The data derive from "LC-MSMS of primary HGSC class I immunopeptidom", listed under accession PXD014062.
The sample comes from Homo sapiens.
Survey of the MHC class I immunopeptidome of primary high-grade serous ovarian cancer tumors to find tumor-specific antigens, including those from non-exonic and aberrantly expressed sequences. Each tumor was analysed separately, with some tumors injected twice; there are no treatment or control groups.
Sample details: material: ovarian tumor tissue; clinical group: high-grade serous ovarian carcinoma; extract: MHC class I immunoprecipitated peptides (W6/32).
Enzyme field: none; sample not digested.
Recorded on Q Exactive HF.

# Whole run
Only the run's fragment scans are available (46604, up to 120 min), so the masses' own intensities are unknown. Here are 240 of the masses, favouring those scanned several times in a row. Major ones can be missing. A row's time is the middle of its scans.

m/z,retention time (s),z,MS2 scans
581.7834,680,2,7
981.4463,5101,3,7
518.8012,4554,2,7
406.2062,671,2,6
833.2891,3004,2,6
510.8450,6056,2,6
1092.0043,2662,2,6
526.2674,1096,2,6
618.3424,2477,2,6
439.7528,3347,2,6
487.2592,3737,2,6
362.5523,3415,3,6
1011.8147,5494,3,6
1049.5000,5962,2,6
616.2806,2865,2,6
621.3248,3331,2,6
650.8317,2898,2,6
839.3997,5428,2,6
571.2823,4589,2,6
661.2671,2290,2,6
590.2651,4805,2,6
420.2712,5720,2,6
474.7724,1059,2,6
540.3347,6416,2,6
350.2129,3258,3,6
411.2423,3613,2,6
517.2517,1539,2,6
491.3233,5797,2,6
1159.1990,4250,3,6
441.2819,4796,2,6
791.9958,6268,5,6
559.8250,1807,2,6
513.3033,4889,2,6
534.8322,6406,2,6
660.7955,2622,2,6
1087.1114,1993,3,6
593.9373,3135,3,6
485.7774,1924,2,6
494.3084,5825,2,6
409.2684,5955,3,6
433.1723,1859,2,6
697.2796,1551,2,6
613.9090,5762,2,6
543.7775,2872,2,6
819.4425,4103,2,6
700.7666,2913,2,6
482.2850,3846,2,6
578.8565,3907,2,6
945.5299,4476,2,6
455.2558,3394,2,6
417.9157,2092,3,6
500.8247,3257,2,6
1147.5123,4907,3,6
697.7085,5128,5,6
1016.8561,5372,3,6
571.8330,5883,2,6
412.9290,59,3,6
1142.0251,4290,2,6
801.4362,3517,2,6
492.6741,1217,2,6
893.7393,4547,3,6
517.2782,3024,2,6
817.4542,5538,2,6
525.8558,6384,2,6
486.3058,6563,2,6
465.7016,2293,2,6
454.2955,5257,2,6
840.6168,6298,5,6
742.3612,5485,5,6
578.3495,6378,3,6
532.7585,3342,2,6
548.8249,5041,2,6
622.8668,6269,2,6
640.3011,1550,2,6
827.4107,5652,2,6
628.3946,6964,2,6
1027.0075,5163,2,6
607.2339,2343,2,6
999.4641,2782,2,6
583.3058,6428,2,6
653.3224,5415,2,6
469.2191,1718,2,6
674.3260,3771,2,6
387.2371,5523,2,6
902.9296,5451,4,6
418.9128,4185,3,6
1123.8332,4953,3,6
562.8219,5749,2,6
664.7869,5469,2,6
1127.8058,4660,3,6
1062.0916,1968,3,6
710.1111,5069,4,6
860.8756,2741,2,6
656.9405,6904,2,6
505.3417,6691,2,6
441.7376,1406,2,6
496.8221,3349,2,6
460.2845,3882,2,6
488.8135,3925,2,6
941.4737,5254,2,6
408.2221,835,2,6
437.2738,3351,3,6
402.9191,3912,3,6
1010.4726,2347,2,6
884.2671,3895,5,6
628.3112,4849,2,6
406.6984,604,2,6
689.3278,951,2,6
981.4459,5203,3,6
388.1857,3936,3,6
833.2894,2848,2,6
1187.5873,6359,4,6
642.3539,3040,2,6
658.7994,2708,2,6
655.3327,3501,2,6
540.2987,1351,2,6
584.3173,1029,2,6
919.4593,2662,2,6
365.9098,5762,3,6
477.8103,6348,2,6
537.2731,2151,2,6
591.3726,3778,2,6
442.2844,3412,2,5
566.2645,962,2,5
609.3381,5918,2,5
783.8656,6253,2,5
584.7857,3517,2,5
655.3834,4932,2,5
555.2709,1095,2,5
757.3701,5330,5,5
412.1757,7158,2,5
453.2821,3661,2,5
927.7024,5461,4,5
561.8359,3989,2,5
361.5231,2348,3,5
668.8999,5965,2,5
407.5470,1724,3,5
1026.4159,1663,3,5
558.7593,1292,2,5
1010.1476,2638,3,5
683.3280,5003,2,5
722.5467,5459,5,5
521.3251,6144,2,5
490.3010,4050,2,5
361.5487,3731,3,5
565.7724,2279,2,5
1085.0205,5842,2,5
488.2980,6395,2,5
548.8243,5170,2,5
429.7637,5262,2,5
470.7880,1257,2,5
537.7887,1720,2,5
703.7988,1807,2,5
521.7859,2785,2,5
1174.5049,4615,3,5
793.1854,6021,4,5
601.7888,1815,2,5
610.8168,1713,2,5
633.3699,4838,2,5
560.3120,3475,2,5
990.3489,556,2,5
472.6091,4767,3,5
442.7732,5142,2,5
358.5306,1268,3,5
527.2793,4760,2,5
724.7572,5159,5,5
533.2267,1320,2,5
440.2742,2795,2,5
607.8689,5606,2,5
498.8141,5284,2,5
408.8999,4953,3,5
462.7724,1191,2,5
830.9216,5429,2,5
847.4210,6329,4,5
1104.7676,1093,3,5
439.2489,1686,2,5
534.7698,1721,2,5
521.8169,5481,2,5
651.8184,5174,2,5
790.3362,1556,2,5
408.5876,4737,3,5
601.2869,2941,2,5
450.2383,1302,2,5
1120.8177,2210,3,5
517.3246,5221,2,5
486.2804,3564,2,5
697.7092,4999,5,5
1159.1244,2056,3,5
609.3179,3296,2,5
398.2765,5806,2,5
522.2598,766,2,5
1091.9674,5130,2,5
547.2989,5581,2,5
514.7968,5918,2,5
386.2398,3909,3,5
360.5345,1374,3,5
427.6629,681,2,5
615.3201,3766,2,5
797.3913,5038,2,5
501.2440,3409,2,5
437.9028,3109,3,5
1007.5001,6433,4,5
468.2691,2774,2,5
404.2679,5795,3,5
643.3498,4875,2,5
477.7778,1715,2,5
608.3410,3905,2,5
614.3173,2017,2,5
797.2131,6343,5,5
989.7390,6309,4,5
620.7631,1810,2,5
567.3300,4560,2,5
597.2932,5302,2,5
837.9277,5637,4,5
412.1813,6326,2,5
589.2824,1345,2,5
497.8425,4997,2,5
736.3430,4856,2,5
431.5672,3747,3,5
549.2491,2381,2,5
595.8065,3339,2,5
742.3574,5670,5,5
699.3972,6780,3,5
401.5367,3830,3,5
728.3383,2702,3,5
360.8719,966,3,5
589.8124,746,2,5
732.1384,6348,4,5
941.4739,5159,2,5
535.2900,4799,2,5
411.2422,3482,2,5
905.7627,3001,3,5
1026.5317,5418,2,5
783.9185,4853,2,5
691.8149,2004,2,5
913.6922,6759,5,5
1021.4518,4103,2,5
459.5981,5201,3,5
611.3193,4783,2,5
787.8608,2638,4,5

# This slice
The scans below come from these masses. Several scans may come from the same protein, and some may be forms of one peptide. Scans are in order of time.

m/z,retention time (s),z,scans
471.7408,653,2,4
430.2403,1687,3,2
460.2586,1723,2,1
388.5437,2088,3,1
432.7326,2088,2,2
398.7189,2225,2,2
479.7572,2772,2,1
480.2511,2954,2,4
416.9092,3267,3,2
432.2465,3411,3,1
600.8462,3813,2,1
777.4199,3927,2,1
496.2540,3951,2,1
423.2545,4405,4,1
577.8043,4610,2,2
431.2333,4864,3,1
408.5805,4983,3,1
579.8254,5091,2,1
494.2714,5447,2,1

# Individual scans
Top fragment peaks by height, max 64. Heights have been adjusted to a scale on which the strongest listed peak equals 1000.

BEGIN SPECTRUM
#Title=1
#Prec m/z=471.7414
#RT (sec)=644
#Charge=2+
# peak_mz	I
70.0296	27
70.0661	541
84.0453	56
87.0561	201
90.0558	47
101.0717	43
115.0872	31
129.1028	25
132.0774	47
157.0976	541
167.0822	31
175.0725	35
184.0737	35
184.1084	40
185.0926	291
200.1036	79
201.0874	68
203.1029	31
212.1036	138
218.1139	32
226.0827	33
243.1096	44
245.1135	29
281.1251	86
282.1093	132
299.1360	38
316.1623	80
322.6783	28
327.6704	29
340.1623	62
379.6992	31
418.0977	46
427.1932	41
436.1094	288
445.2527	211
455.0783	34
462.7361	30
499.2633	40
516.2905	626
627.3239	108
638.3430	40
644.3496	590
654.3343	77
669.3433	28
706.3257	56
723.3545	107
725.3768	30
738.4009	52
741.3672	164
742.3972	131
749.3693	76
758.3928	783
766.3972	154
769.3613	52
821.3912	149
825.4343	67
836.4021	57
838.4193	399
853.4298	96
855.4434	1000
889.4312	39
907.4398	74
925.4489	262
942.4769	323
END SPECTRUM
Peaks accounted for:
* 90.0558 = y1+ +A
* 218.1139 = y2+ +Q
* 445.2527 = y4+ +RA
* 516.2905 = y5+ +A
* 644.3496 = y6+ +Q
* 322.6783 = y6++
* 758.3928 = y7+ +N
* 379.6992 = y7++
* 855.4434 = y8+ +P
* 185.0926 = b2+ +SP
* 299.1360 = b3+ +N
* 427.1932 = b4+ +Q
* 654.3343 = b6+ +AR
* 327.6704 = b6++
* 725.3768 = b7+ +A
* 853.4298 = b8+ +Q
* 200.1036 = y2-H2O+
* 201.0874 = y2-NH3+
* 499.2633 = y5-NH3+
* 627.3239 = y6-NH3+
* 741.3672 = y7-NH3+
* 838.4193 = y8-NH3+
* 167.0822 = b2-H2O+
* 281.1251 = b3-H2O+
* 282.1093 = b3-NH3+
* 836.4021 = b8-NH3+
* 157.0976 = a2+
* 825.4343 = a8+
* 462.7361 = parent-H2O++
* 942.4769 = parent+
* 184.1084 = internal PN-CO
* 212.1036 = internal PN
* 243.1096 = internal NQ
* 340.1623 = internal PNQ
* 638.3430 = internal PNQARA
* 70.0661 = Imm-P
* 84.0453 = Imm-Q-NH3
* 87.0561 = Imm-N
* 101.0717 = Imm-Q
Candidates: {"SPNQARAQA": 0.99}
Source protein: Polypyrimidine tract-binding protein 1 (PTBP1, P26599)

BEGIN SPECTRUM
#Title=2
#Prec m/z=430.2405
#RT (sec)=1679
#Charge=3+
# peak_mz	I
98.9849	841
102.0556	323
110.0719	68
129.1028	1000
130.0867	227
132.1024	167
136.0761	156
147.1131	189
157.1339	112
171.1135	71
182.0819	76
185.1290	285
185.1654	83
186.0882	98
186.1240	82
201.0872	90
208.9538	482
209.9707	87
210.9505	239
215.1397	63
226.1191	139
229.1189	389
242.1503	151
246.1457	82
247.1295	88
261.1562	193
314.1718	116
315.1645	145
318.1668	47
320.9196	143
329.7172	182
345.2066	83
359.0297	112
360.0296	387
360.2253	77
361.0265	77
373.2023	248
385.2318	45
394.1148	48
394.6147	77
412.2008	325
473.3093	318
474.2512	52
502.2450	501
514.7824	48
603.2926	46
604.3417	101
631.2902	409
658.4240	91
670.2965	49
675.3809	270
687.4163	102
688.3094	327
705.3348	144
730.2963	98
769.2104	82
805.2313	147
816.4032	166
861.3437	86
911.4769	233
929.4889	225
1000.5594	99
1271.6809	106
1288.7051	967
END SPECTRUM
Peaks accounted for:
* 147.1131 = y1+ +K
* 261.1562 = y2+ +N
* 360.2253 = y3+ +V
* 473.3093 = y4+ +L
* 658.4240 = y6+ +GK
* 329.7172 = y6++
* 373.2023 = b3+ +RCL
* 502.2450 = b4+ +E
* 631.2902 = b5+ +E
* 688.3094 = b6+ +G
* 816.4032 = b7+ +K
* 929.4889 = b8+ +L
* 514.7824 = b9++ +V
* 129.1028 = y1-H2O+
* 130.0867 = y1-NH3+
* 385.2318 = y7-H2O++
* 670.2965 = b6-H2O+
* 911.4769 = b8-H2O+
* 345.2066 = a3+
* 474.2512 = a4+
* 603.2926 = a5+
* 1288.7051 = parent+
* 315.1645 = internal EGK
* 102.0556 = Imm-E
Candidates: {"RCLEEGKLVNK": 0.99}
Source protein: NADH dehydrogenase [ubiquinone] 1 alpha subcomplex subunit 8 (NDUFA8, P51970)

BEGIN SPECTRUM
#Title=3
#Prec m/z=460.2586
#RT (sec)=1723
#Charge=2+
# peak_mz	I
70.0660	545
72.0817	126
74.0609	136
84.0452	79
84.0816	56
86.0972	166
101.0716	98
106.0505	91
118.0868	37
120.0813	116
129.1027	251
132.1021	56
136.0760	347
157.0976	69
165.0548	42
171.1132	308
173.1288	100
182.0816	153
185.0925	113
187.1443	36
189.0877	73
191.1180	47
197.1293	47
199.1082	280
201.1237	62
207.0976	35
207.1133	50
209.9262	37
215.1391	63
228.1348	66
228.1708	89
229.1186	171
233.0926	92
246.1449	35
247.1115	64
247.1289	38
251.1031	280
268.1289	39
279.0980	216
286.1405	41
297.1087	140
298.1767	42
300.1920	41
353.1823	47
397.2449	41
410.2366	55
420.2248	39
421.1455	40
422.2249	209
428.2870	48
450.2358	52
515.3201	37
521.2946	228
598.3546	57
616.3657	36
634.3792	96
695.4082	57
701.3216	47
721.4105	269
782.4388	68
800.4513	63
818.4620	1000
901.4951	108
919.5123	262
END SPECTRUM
Peaks accounted for:
* 106.0505 = y1+ +S
* 207.0976 = y2+ +T
* 422.2249 = y4+ +KS
* 521.2946 = y5+ +V
* 634.3792 = y6+ +L
* 721.4105 = y7+ +S
* 818.4620 = y8+ +P
* 199.1082 = b2+ +TP
* 286.1405 = b3+ +S
* 189.0877 = y2-H2O+
* 616.3657 = y6-H2O+
* 800.4513 = y8-H2O+
* 268.1289 = b3-H2O+
* 695.4082 = b7-H2O+
* 74.0609 = a1+
* 171.1132 = a2+
* 919.5123 = parent+
* 157.0976 = internal PS-CO
* 173.1288 = internal SL-CO
* 185.0925 = internal PS
* 201.1237 = internal SL
* 228.1708 = internal VK
* 298.1767 = internal PSL
* 300.1920 = internal SLV
* 397.2449 = internal PSLV
* 428.2870 = internal SLVK
* 70.0660 = Imm-P
* 72.0817 = Imm-V
* 84.0816 = Imm-K-NH3
* 86.0972 = Imm-L/I
Candidates: {"TPSLVKSTS": 0.99}
Source protein: ATP synthase F(0) complex subunit C2, mitochondrial (ATP5MC2, Q06055)

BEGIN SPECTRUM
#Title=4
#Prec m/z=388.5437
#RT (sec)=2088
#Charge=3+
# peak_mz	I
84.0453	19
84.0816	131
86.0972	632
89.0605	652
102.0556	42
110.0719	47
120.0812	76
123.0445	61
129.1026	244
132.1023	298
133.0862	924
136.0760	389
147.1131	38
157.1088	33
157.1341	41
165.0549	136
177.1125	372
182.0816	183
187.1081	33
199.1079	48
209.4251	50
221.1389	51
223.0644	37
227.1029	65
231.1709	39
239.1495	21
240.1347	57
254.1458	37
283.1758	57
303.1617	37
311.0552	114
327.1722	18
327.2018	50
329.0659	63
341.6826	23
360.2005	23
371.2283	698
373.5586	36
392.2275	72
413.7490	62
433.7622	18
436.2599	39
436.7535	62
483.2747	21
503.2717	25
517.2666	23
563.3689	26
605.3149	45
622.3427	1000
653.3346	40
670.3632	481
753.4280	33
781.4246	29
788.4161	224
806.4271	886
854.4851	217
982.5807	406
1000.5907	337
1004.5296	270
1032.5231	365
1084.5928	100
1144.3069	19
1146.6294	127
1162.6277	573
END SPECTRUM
Peaks accounted for:
* 132.1023 = y1+ +I
* 622.3427 = b5+
* 360.2005 = b6++ +P
* 806.4271 = b7+ +S
* 1032.5231 = b9+ +PE
* 605.3149 = b5-NH3+
* 303.1617 = b5-NH3++
* 788.4161 = b7-H2O+
* 1004.5296 = a9+
* 84.0453 = Imm-E-H2O
* 86.0972 = Imm-L/I
* 102.0556 = Imm-E
Candidates: {"RPRPDPSPEI": 0.90}
Source protein: NADH dehydrogenase [ubiquinone] 1 alpha subcomplex subunit 8 (NDUFA8, P51970)

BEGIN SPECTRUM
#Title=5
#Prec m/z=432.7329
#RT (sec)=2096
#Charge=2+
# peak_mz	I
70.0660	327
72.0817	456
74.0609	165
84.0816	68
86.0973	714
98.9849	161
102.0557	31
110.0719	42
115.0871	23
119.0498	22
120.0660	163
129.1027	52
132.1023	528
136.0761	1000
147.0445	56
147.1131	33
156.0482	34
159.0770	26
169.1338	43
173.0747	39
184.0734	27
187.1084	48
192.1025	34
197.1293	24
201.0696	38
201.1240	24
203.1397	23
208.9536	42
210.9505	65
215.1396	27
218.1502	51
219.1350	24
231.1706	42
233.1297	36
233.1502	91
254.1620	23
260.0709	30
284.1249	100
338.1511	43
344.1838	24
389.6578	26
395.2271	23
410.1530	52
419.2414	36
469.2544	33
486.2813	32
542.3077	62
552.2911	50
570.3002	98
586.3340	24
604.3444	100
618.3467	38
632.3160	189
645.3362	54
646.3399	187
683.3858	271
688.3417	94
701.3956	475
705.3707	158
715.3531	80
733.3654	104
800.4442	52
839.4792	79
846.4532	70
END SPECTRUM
Peaks accounted for:
* 132.1023 = y1+ +L
* 233.1502 = y2+ +T
* 604.3444 = y6+
* 701.3956 = y7+ +P
* 632.3160 = b6+
* 733.3654 = b7+ +T
* 215.1396 = y2-H2O+
* 586.3340 = y6-H2O+
* 683.3858 = y7-H2O+
* 715.3531 = b7-H2O+
* 233.1297 = a2+
* 705.3707 = a7+
* 159.0770 = internal TG
* 254.1620 = internal PR
* 469.2544 = internal PRTGG
* 570.3002 = internal PRTGGT
* 70.0660 = Imm-P
* 74.0609 = Imm-T
* 86.0973 = Imm-L/I
* 136.0761 = Imm-Y
Candidates: {"YPRTGGTL": 0.95}
Source protein: DENN domain-containing protein 1A (DENND1A, Q8TEH3)

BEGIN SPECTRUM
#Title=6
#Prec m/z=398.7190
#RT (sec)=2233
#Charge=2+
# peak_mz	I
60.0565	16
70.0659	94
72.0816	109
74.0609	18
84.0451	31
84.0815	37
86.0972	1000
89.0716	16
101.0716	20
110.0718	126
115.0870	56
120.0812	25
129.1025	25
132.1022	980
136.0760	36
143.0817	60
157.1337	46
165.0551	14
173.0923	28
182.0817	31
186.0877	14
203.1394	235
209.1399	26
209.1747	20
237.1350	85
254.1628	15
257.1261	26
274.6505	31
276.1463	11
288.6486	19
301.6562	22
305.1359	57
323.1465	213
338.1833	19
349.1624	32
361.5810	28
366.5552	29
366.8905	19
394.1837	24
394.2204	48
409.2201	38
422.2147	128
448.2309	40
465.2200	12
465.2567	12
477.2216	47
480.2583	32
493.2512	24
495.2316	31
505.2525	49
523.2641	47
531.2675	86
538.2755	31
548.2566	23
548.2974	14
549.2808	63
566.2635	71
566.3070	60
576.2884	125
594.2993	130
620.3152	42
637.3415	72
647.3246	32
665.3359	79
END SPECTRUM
Peaks accounted for:
* 132.1022 = y1+ +L
* 203.1394 = y2+ +A
* 186.0877 = b2+ +GQ
* 323.1465 = b3+ +H
* 422.2147 = b4+ +V
* 523.2641 = b5+ +T
* 594.2993 = b6+ +A
* 665.3359 = b7+ +A
* 305.1359 = b3-H2O+
* 505.2525 = b5-H2O+
* 576.2884 = b6-H2O+
* 288.6486 = b6-H2O++
* 647.3246 = b7-H2O+
* 394.2204 = a4+
* 566.3070 = a6+
* 637.3415 = a7+
* 115.0870 = internal AA-CO
* 143.0817 = internal AA
* 173.0923 = internal TA
* 209.1399 = internal HV-CO
* 237.1350 = internal HV
* 338.1833 = internal HVT
* 409.2201 = internal HVTA
* 72.0816 = Imm-V
* 74.0609 = Imm-T
* 84.0451 = Imm-Q-NH3
* 86.0972 = Imm-L/I
* 101.0716 = Imm-Q
* 110.0718 = Imm-H
Candidates: {"GQHVTAAL": 0.95}
Source protein: F-box only protein 21 (FBXO21, O94952)

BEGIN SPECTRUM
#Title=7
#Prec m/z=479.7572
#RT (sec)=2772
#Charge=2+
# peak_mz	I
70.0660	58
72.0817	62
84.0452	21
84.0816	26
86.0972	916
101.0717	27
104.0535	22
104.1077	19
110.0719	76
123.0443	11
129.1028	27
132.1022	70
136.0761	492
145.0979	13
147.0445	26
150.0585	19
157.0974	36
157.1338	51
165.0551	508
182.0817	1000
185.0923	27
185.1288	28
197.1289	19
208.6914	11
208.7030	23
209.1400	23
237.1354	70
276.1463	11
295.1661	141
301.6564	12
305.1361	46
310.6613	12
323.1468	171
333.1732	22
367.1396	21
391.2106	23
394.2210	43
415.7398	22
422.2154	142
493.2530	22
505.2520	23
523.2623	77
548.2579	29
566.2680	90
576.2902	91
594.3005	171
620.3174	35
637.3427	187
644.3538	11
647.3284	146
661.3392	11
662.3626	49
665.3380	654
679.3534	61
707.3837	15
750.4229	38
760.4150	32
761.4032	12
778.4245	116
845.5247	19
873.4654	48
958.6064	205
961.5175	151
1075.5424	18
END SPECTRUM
Relative to scan 6, this peptide measures about 162.08 Da heavier. Shared peaks include scan 6's b3+, b4+, b5+, b6+ and b7+.
Peaks accounted for:
* 323.1468 = b3+ +GQH
* 422.2154 = b4+ +V
* 523.2623 = b5+ +T
* 594.3005 = b6+ +A
* 665.3380 = b7+ +A
* 333.1732 = b7++
* 778.4245 = b8+ +L
* 305.1361 = b3-H2O+
* 505.2520 = b5-H2O+
* 576.2902 = b6-H2O+
* 647.3284 = b7-H2O+
* 760.4150 = b8-H2O+
* 394.2210 = a4+
* 637.3427 = a7+
* 750.4229 = a8+
* 157.1338 = internal AL-CO
* 185.1288 = internal AL
* 209.1400 = internal HV-CO
* 237.1354 = internal HV
* 72.0817 = Imm-V
* 84.0452 = Imm-Q-NH3
* 86.0972 = Imm-L/I
* 101.0717 = Imm-Q
* 110.0719 = Imm-H
* 136.0761 = Imm-Y
Candidates: {"GQHVTAALY-[Amidated]": 0.99}
Source protein: F-box only protein 21 (FBXO21, O94952)

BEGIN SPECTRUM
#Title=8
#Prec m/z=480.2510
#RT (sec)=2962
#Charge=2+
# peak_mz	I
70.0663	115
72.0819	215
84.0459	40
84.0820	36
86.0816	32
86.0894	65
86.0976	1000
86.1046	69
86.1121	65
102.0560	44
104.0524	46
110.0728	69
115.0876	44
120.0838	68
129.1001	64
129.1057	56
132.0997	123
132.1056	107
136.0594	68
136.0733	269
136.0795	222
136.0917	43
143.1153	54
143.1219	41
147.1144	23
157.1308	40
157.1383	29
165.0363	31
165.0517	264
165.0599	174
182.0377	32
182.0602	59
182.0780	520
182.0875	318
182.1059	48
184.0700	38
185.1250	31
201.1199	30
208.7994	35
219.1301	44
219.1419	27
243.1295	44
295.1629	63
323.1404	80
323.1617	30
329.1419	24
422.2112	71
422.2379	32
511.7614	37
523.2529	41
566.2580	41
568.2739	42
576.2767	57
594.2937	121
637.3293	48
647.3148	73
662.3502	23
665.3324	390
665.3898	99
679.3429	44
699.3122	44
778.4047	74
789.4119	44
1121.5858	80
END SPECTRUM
Relative to scan 7, this peptide measures about 0.99 Da heavier. Shared peaks include scan 7's b3+, b4+, b5+, b6+ and b7+.
Peaks accounted for:
* 182.0780 = y1+ +Y
* 295.1629 = y2+ +L
* 323.1404 = b3+ +GQH
* 422.2112 = b4+ +V
* 523.2529 = b5+ +T
* 594.2937 = b6+ +A
* 665.3324 = b7+ +A
* 778.4047 = b8+ +L
* 576.2767 = b6-H2O+
* 647.3148 = b7-H2O+
* 157.1308 = internal AL-CO
* 185.1250 = internal AL
* 201.1199 = internal VT
* 72.0819 = Imm-V
* 86.0976 = Imm-L/I
* 110.0728 = Imm-H
* 136.0733 = Imm-Y
Candidates: {"GQHVTAALY": 0.99}
Source protein: F-box only protein 21 (FBXO21, O94952)

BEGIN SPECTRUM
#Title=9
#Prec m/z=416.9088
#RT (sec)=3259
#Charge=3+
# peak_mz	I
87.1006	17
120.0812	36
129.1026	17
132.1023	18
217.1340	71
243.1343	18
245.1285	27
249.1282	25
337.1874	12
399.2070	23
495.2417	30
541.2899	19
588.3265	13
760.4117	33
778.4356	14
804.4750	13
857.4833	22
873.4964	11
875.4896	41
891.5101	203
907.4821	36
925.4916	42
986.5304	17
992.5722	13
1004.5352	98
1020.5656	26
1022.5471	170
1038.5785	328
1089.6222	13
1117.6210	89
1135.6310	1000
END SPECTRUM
Peaks accounted for:
* 132.1023 = y1+ +L
* 804.4750 = y6+
* 891.5101 = y7+ +S
* 1038.5785 = y8+ +F
* 1135.6310 = y9+ +P
* 1117.6210 = b9+
* 243.1343 = y2-H2O+
* 873.4964 = y7-H2O+
* 1020.5656 = y8-H2O+
* 1089.6222 = a9+
* 217.1340 = internal PF-CO
* 245.1285 = internal PF
* 120.0812 = Imm-F
Candidates: {"IPFSKRKMEL": 0.99}
Source protein: Protein mono-ADP-ribosyltransferase PARP4 (PARP4, Q9UKK3)

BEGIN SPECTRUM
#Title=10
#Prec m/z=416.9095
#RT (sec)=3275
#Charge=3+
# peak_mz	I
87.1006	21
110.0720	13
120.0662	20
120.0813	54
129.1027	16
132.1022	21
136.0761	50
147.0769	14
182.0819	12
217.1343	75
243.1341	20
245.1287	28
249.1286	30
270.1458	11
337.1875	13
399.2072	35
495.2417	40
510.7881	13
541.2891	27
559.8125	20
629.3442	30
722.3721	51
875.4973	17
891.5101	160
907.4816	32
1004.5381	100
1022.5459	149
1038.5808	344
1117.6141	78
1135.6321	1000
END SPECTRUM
The same precursor as scan 9 and at about the same time. The peaks in common include scan 9's b9+, y1+, y7+, y8+ and y9+.
Peaks accounted for:
* 132.1022 = y1+ +L
* 891.5101 = y7+
* 1038.5808 = y8+ +F
* 1135.6321 = y9+ +P
* 1117.6141 = b9+
* 243.1341 = y2-H2O+
* 510.7881 = y8-H2O++
* 217.1343 = internal PF-CO
* 245.1287 = internal PF
* 120.0813 = Imm-F
Candidates: {"IPFSKRKMEL": 0.90}
Source protein: Protein mono-ADP-ribosyltransferase PARP4 (PARP4, Q9UKK3)

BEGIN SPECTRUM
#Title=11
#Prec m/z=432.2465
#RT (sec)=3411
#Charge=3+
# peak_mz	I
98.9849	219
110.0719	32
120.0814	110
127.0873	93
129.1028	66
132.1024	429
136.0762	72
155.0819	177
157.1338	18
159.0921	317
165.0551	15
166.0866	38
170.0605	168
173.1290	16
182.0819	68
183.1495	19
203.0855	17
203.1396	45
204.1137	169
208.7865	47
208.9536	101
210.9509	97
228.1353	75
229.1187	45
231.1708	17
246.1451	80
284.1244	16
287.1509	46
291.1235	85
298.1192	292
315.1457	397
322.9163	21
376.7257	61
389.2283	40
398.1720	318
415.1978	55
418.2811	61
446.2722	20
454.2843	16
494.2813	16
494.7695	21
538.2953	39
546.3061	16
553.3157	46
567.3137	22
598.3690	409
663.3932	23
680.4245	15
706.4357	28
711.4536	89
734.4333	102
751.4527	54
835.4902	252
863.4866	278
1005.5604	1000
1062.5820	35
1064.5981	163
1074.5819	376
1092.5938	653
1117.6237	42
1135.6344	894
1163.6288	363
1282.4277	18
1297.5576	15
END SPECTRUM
Peaks accounted for:
* 132.1024 = y1+ +L
* 203.1396 = y2+ +A
* 155.0819 = b2+ +GP
* 389.2283 = b7++
* 1005.5604 = b9+ +LD
* 1092.5938 = b10+ +S
* 1163.6288 = b11+ +A
* 494.2813 = b9-H2O++
* 494.7695 = b9-NH3++
* 1074.5819 = b10-H2O+
* 127.0873 = a2+
* 1064.5981 = a10+
* 1135.6344 = a11+
Candidates: {"GPRRPVNLDSAL": 0.99}
Source protein: Leucine repeat adapter protein 25 (FAM89B, Q8N5H3)

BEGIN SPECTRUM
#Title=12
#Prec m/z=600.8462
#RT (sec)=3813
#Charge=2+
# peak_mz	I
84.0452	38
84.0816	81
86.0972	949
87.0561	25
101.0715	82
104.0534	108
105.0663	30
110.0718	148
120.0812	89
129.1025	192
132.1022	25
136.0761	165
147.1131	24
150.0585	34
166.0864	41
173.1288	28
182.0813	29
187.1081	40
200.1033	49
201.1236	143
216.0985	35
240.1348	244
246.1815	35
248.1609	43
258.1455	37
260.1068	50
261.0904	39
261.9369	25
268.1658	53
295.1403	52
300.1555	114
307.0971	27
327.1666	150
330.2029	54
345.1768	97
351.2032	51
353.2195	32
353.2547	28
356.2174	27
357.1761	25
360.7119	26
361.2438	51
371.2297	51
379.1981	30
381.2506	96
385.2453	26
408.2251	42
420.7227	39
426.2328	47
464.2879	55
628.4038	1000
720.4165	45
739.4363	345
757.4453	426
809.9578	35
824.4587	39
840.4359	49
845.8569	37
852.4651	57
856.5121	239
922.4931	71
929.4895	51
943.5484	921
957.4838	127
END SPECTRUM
Peaks accounted for:
* 147.1131 = y1+ +K
* 248.1609 = y2+ +T
* 361.2438 = y3+ +I
* 628.4038 = y6+ +PGL
* 757.4453 = y7+ +E
* 856.5121 = y8+ +V
* 943.5484 = y9+ +S
* 258.1455 = b3+ +GSI
* 345.1768 = b4+ +S
* 129.1025 = y1-H2O+
* 739.4363 = y7-H2O+
* 240.1348 = b3-H2O+
* 327.1666 = b4-H2O+
* 426.2328 = b5-H2O+
* 173.1288 = internal SI-CO
* 187.1081 = internal SV
* 201.1236 = internal SI
* 268.1658 = internal PGL
* 381.2506 = internal PGLI
* 385.2453 = internal GLIT
* 84.0452 = Imm-E-H2O
* 84.0816 = Imm-K-NH3
* 86.0972 = Imm-L/I
Candidates: {"GSISVEPGLITK": 0.99}
Source protein: Probable ribonuclease ZC3H12C (ZC3H12C, Q9C0D7)

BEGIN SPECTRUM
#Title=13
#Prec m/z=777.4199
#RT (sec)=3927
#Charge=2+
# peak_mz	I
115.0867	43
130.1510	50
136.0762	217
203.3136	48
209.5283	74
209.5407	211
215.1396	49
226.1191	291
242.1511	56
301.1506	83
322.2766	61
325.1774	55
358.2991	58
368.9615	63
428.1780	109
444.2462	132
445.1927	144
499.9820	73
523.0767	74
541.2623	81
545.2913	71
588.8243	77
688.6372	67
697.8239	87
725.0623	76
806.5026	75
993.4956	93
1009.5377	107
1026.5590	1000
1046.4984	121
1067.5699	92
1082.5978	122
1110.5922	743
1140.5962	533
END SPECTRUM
Peaks accounted for:
* 444.2462 = y4+
* 545.2913 = y5+ +T
* 1026.5590 = y9+
* 1140.5962 = y10+ +N
* 301.1506 = b3+ +VSN
* 1009.5377 = b9+
* 1110.5922 = b10+ +T
* 1082.5978 = a10+
* 226.1191 = internal PQ
Candidates: {"VSNLNPERVTPQSL": 0.90}
Source protein: Polypyrimidine tract-binding protein 1 (PTBP1, P26599)

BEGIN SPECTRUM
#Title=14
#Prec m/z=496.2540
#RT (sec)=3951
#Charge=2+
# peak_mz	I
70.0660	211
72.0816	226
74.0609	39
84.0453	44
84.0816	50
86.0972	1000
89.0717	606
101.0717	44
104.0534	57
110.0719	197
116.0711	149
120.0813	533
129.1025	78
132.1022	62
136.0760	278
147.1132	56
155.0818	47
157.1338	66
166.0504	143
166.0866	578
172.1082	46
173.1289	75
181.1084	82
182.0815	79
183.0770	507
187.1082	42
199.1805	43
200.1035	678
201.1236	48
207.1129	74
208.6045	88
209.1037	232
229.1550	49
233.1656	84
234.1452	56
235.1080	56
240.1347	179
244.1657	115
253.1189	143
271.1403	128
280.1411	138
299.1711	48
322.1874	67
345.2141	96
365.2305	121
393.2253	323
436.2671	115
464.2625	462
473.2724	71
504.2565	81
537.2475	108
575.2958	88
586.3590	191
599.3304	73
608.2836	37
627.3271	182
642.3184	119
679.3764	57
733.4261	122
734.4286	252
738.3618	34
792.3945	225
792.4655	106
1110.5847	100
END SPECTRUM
Peaks accounted for:
* 166.0866 = y1+ +F
* 537.2475 = y4+ +HAY
* 608.2836 = y5+ +A
* 200.1035 = b2+ +AQ
* 271.1403 = b3+ +A
* 183.0770 = b2-NH3+
* 575.2958 = b6-NH3+
* 172.1082 = a2+
* 181.1084 = internal AH-CO
* 207.1129 = internal AY-CO
* 209.1037 = internal AH
* 235.1080 = internal AY
* 280.1411 = internal AHA
* 322.1874 = internal LAH
* 393.2253 = internal ALAH
* 84.0453 = Imm-Q-NH3
* 86.0972 = Imm-L/I
* 101.0717 = Imm-Q
* 110.0719 = Imm-H
* 120.0813 = Imm-F
* 136.0760 = Imm-Y
Candidates: {"AQALAHAYF": 0.99}
Source protein: Mitogen-activated protein kinase 14 (MAPK14, Q16539)

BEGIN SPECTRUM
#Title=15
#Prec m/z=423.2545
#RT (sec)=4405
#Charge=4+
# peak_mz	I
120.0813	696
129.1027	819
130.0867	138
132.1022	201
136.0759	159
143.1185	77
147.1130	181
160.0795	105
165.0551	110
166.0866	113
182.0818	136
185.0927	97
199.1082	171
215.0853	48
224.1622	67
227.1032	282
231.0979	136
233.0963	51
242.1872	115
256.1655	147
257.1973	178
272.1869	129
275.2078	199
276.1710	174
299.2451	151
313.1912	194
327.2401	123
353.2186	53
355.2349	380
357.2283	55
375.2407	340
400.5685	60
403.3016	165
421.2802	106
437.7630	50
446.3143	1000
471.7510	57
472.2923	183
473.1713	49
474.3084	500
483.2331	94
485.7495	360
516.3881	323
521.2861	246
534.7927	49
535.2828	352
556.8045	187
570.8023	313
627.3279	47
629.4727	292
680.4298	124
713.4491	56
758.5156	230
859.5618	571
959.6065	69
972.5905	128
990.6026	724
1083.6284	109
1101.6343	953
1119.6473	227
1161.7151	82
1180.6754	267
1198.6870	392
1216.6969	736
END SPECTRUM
Peaks accounted for:
* 147.1130 = y1+ +K
* 275.2078 = y2+ +K
* 403.3016 = y3+ +K
* 516.3881 = y4+ +L
* 629.4727 = y5+ +I
* 758.5156 = y6+ +E
* 859.5618 = y7+ +T
* 990.6026 = y8+ +M
* 1119.6473 = y9+ +E
* 1216.6969 = y10+ +P
* 276.1710 = b2+ +FK
* 375.2407 = b3+ +V
* 474.3084 = b4+ +V
* 129.1027 = y1-H2O+
* 130.0867 = y1-NH3+
* 257.1973 = y2-H2O+
* 421.2802 = y7-H2O++
* 972.5905 = y8-H2O+
* 1101.6343 = y9-H2O+
* 1198.6870 = y10-H2O+
* 357.2283 = b3-H2O+
* 446.3143 = a4+
* 199.1082 = internal PE-CO
* 215.0853 = internal MT-H2O
* 227.1032 = internal PE
* 231.0979 = internal TE
* 233.0963 = internal MT
* 242.1872 = internal LK
* 327.2401 = internal KVV
* 120.0813 = Imm-F
Candidates: {"FKVVPEMTEILKKK": 0.99}
Source protein: Electron transfer flavoprotein subunit alpha, mitochondrial (ETFA, P13804)

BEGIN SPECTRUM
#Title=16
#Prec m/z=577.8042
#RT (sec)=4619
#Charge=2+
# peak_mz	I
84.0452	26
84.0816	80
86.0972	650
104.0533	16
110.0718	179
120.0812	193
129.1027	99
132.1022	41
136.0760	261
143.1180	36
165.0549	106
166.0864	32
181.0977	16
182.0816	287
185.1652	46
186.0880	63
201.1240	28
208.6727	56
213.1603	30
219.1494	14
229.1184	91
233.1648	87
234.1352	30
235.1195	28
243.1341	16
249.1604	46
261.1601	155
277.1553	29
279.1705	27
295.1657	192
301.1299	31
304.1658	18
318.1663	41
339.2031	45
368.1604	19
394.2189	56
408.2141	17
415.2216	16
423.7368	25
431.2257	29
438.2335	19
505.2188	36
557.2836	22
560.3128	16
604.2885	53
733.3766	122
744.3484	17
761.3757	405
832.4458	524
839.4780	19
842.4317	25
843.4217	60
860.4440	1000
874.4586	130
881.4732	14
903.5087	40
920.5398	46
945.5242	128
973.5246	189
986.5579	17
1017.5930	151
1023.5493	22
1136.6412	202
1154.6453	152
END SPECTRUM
Peaks accounted for:
* 182.0816 = y1+ +Y
* 295.1657 = y2+ +L
* 394.2189 = b3+ +KQH
* 557.2836 = b4+ +Y
* 761.3757 = b6+ +GF
* 860.4440 = b7+ +V
* 973.5246 = b8+ +L
* 277.1553 = y2-H2O+
* 744.3484 = b6-NH3+
* 842.4317 = b7-H2O+
* 843.4217 = b7-NH3+
* 733.3766 = a6+
* 832.4458 = a7+
* 185.1652 = internal VL-CO
* 213.1603 = internal VL
* 301.1299 = internal HY
* 304.1658 = internal GFV
* 368.1604 = internal YGF
* 505.2188 = internal HYGF
* 84.0452 = Imm-Q-NH3
* 84.0816 = Imm-K-NH3
* 86.0972 = Imm-L/I
* 110.0718 = Imm-H
* 120.0812 = Imm-F
* 136.0760 = Imm-Y
Candidates: {"KQHYGFVLY": 0.99}
Source protein: Beta-galactosidase (GLB1, P16278)

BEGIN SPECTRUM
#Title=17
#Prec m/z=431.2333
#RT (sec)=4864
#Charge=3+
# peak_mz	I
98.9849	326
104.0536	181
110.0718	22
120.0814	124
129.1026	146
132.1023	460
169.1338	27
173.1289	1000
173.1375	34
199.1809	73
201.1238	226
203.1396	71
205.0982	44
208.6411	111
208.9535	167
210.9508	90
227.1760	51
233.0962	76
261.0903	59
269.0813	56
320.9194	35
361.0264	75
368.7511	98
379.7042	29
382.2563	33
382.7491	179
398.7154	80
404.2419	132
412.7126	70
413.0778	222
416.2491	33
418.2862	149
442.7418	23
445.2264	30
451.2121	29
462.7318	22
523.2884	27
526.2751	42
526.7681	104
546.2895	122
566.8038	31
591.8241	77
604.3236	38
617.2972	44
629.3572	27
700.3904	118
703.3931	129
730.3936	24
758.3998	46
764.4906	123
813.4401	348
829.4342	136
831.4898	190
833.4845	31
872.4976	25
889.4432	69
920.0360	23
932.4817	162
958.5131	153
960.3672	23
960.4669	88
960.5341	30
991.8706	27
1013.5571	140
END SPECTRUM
Peaks accounted for:
* 132.1023 = y1+ +L
* 203.1396 = y2+ +A
* 604.3236 = y5+ +RNM
* 703.3931 = y6+ +V
* 831.4898 = y7+ +K
* 416.2491 = y7++
* 960.5341 = y8+ +E
* 546.2895 = y9++ +M
* 201.1238 = b2+ +SL
* 958.5131 = b8+
* 173.1289 = a2+
* 104.0536 = Imm-M
Candidates: {"SLMEKVRNMAL": 0.99}
Source protein: DENN domain-containing protein 1A (DENND1A, Q8TEH3)

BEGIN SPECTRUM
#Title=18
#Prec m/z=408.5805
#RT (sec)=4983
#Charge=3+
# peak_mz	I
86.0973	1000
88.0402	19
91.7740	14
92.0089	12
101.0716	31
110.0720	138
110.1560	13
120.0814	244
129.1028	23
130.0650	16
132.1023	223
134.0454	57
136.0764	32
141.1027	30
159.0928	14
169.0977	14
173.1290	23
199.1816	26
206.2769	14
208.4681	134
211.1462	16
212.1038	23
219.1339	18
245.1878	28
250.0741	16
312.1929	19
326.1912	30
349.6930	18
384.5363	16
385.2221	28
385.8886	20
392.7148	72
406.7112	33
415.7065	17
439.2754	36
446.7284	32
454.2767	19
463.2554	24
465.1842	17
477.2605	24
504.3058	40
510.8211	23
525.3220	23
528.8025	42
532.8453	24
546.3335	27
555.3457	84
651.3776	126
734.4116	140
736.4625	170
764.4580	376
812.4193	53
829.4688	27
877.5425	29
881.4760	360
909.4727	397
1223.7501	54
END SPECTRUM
Peaks accounted for:
* 132.1023 = y1+ +L
* 219.1339 = y2+ +S
* 211.1462 = b2+ +LP
* 504.3058 = b4+ +RH
* 651.3776 = b5+ +F
* 326.1912 = b5++
* 764.4580 = b6+ +I
* 877.5425 = b7+ +I
* 439.2754 = b7++
* 736.4625 = a6+
* 86.0973 = Imm-L/I
* 101.0716 = Imm-Q
* 110.0720 = Imm-H
* 120.0814 = Imm-F
Candidates: {"LPRHFIIQSL": 0.99}
Source protein: Tyrosine-protein kinase Fes/Fps (FES, P07332)

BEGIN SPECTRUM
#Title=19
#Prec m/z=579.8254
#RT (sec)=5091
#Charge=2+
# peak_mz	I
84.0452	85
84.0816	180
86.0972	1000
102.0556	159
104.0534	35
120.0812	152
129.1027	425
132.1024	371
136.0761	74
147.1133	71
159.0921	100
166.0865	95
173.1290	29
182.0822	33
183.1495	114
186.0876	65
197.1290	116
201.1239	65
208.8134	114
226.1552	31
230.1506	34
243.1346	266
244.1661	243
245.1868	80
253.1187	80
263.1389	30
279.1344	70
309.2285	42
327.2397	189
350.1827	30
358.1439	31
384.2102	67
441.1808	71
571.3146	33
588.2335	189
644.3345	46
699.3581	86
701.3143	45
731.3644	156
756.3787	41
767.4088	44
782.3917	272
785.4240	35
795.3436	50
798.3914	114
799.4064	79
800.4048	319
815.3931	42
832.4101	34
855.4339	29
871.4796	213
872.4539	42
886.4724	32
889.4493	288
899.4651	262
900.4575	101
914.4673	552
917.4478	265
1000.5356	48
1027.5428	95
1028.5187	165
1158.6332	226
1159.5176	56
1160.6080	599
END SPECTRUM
Peaks accounted for:
* 132.1024 = y1+ +L
* 245.1868 = y2+ +I
* 832.4101 = y7+
* 327.2397 = b3+ +KVV
* 785.4240 = b7+
* 914.4673 = b8+ +E
* 1027.5428 = b9+ +I
* 309.2285 = b3-H2O+
* 767.4088 = b7-H2O+
* 384.2102 = b7-H2O++
* 886.4724 = a8+
* 571.3146 = parent-NH3++
* 358.1439 = internal PEM
* 588.2335 = internal PEMTE
* 701.3143 = internal PEMTEI
* 84.0452 = Imm-E-H2O
* 84.0816 = Imm-K-NH3
* 86.0972 = Imm-L/I
* 102.0556 = Imm-E
* 104.0534 = Imm-M
Candidates: {"KVVPEMTEIL": 0.85}
Source protein: Electron transfer flavoprotein subunit alpha, mitochondrial (ETFA, P13804)

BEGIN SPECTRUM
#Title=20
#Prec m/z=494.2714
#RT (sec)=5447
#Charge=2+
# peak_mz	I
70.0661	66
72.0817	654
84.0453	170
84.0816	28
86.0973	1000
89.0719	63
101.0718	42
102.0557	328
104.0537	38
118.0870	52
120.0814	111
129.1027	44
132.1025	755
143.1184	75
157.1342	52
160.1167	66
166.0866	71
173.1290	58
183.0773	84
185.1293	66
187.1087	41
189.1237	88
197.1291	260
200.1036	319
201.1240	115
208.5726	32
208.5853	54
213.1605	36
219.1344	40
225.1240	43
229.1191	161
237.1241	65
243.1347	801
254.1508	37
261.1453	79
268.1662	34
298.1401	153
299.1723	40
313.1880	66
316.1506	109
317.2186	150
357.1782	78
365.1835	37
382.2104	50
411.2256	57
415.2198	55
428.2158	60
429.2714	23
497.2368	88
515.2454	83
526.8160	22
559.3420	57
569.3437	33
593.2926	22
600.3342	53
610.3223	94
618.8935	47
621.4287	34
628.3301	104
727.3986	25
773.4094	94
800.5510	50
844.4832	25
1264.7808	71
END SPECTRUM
Peaks accounted for:
* 132.1025 = y1+ +L
* 261.1453 = y2+ +E
* 200.1036 = b2+ +AQ
* 313.1880 = b3+ +I
* 428.2158 = b4+ +D
* 515.2454 = b5+ +S
* 628.3301 = b6+ +I
* 727.3986 = b7+ +V
* 243.1347 = y2-H2O+
* 183.0773 = b2-NH3+
* 497.2368 = b5-H2O+
* 610.3223 = b6-H2O+
* 600.3342 = a6+
* 173.1290 = internal SI-CO
* 201.1240 = internal SI
* 213.1605 = internal IV
* 229.1191 = internal ID
* 298.1401 = internal IDS-H2O
* 316.1506 = internal IDS
* 357.1782 = internal QID
* 415.2198 = internal DSIV
* 72.0817 = Imm-V
* 84.0453 = Imm-E-H2O
* 86.0973 = Imm-L/I
* 101.0718 = Imm-Q
* 102.0557 = Imm-E
Candidates: {"AQIDSIVEL": 0.99}
Source protein: F-box only protein 21 (FBXO21, O94952)

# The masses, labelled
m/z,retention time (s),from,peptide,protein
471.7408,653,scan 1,SPNQARAQA,PTBP1
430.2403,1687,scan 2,RCLEEGKLVNK,NDUFA8
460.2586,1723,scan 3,TPSLVKSTS,ATP5MC2
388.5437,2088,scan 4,RPRPDPSPEI,NDUFA8
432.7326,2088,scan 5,YPRTGGTL,DENND1A
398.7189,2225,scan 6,GQHVTAAL,FBXO21
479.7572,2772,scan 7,GQHVTAALY-[Amidated],FBXO21
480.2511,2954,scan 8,GQHVTAALY,FBXO21
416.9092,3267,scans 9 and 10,IPFSKRKMEL,PARP4
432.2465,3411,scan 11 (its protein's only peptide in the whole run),GPRRPVNLDSAL,FAM89B (rests on one peptide)
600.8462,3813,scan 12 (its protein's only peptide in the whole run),GSISVEPGLITK,ZC3H12C (rests on one peptide)
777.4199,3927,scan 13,VSNLNPERVTPQSL,PTBP1
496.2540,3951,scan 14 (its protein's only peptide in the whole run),AQALAHAYF,MAPK14 (rests on one peptide)
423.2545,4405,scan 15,FKVVPEMTEILKKK,ETFA
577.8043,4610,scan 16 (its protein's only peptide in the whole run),KQHYGFVLY,GLB1 (rests on one peptide)
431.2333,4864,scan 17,SLMEKVRNMAL,DENND1A
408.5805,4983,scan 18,LPRHFIIQSL,FES
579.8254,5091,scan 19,KVVPEMTEIL,ETFA
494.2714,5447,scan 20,AQIDSIVEL,FBXO21

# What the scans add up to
- Scans 1 and 13: 2 peptides of Polypyrimidine tract-binding protein 1 (PTBP1, P26599). These scans cover residues 141-149 and 367-380 of its 557 residues.
- Scans 2 and 4: 2 peptides of NADH dehydrogenase [ubiquinone] 1 alpha subcomplex subunit 8 (NDUFA8, P51970). These scans cover residues 55-65 and 145-154 of its 172 residues.
- Scans 5 and 17: 2 peptides of DENN domain-containing protein 1A (DENND1A, Q8TEH3). These scans cover residues 21-28 and 252-262 of its 1009 residues.
- Scans 6, 7, 8 and 20: 3 peptides of F-box only protein 21 (FBXO21, O94952). These scans cover residues 219-227 and 368-376 of its 628 residues.
- Scans 15 and 19: 2 peptides of Electron transfer flavoprotein subunit alpha, mitochondrial (ETFA, P13804). These scans cover residues 320-333 of its 333 residues.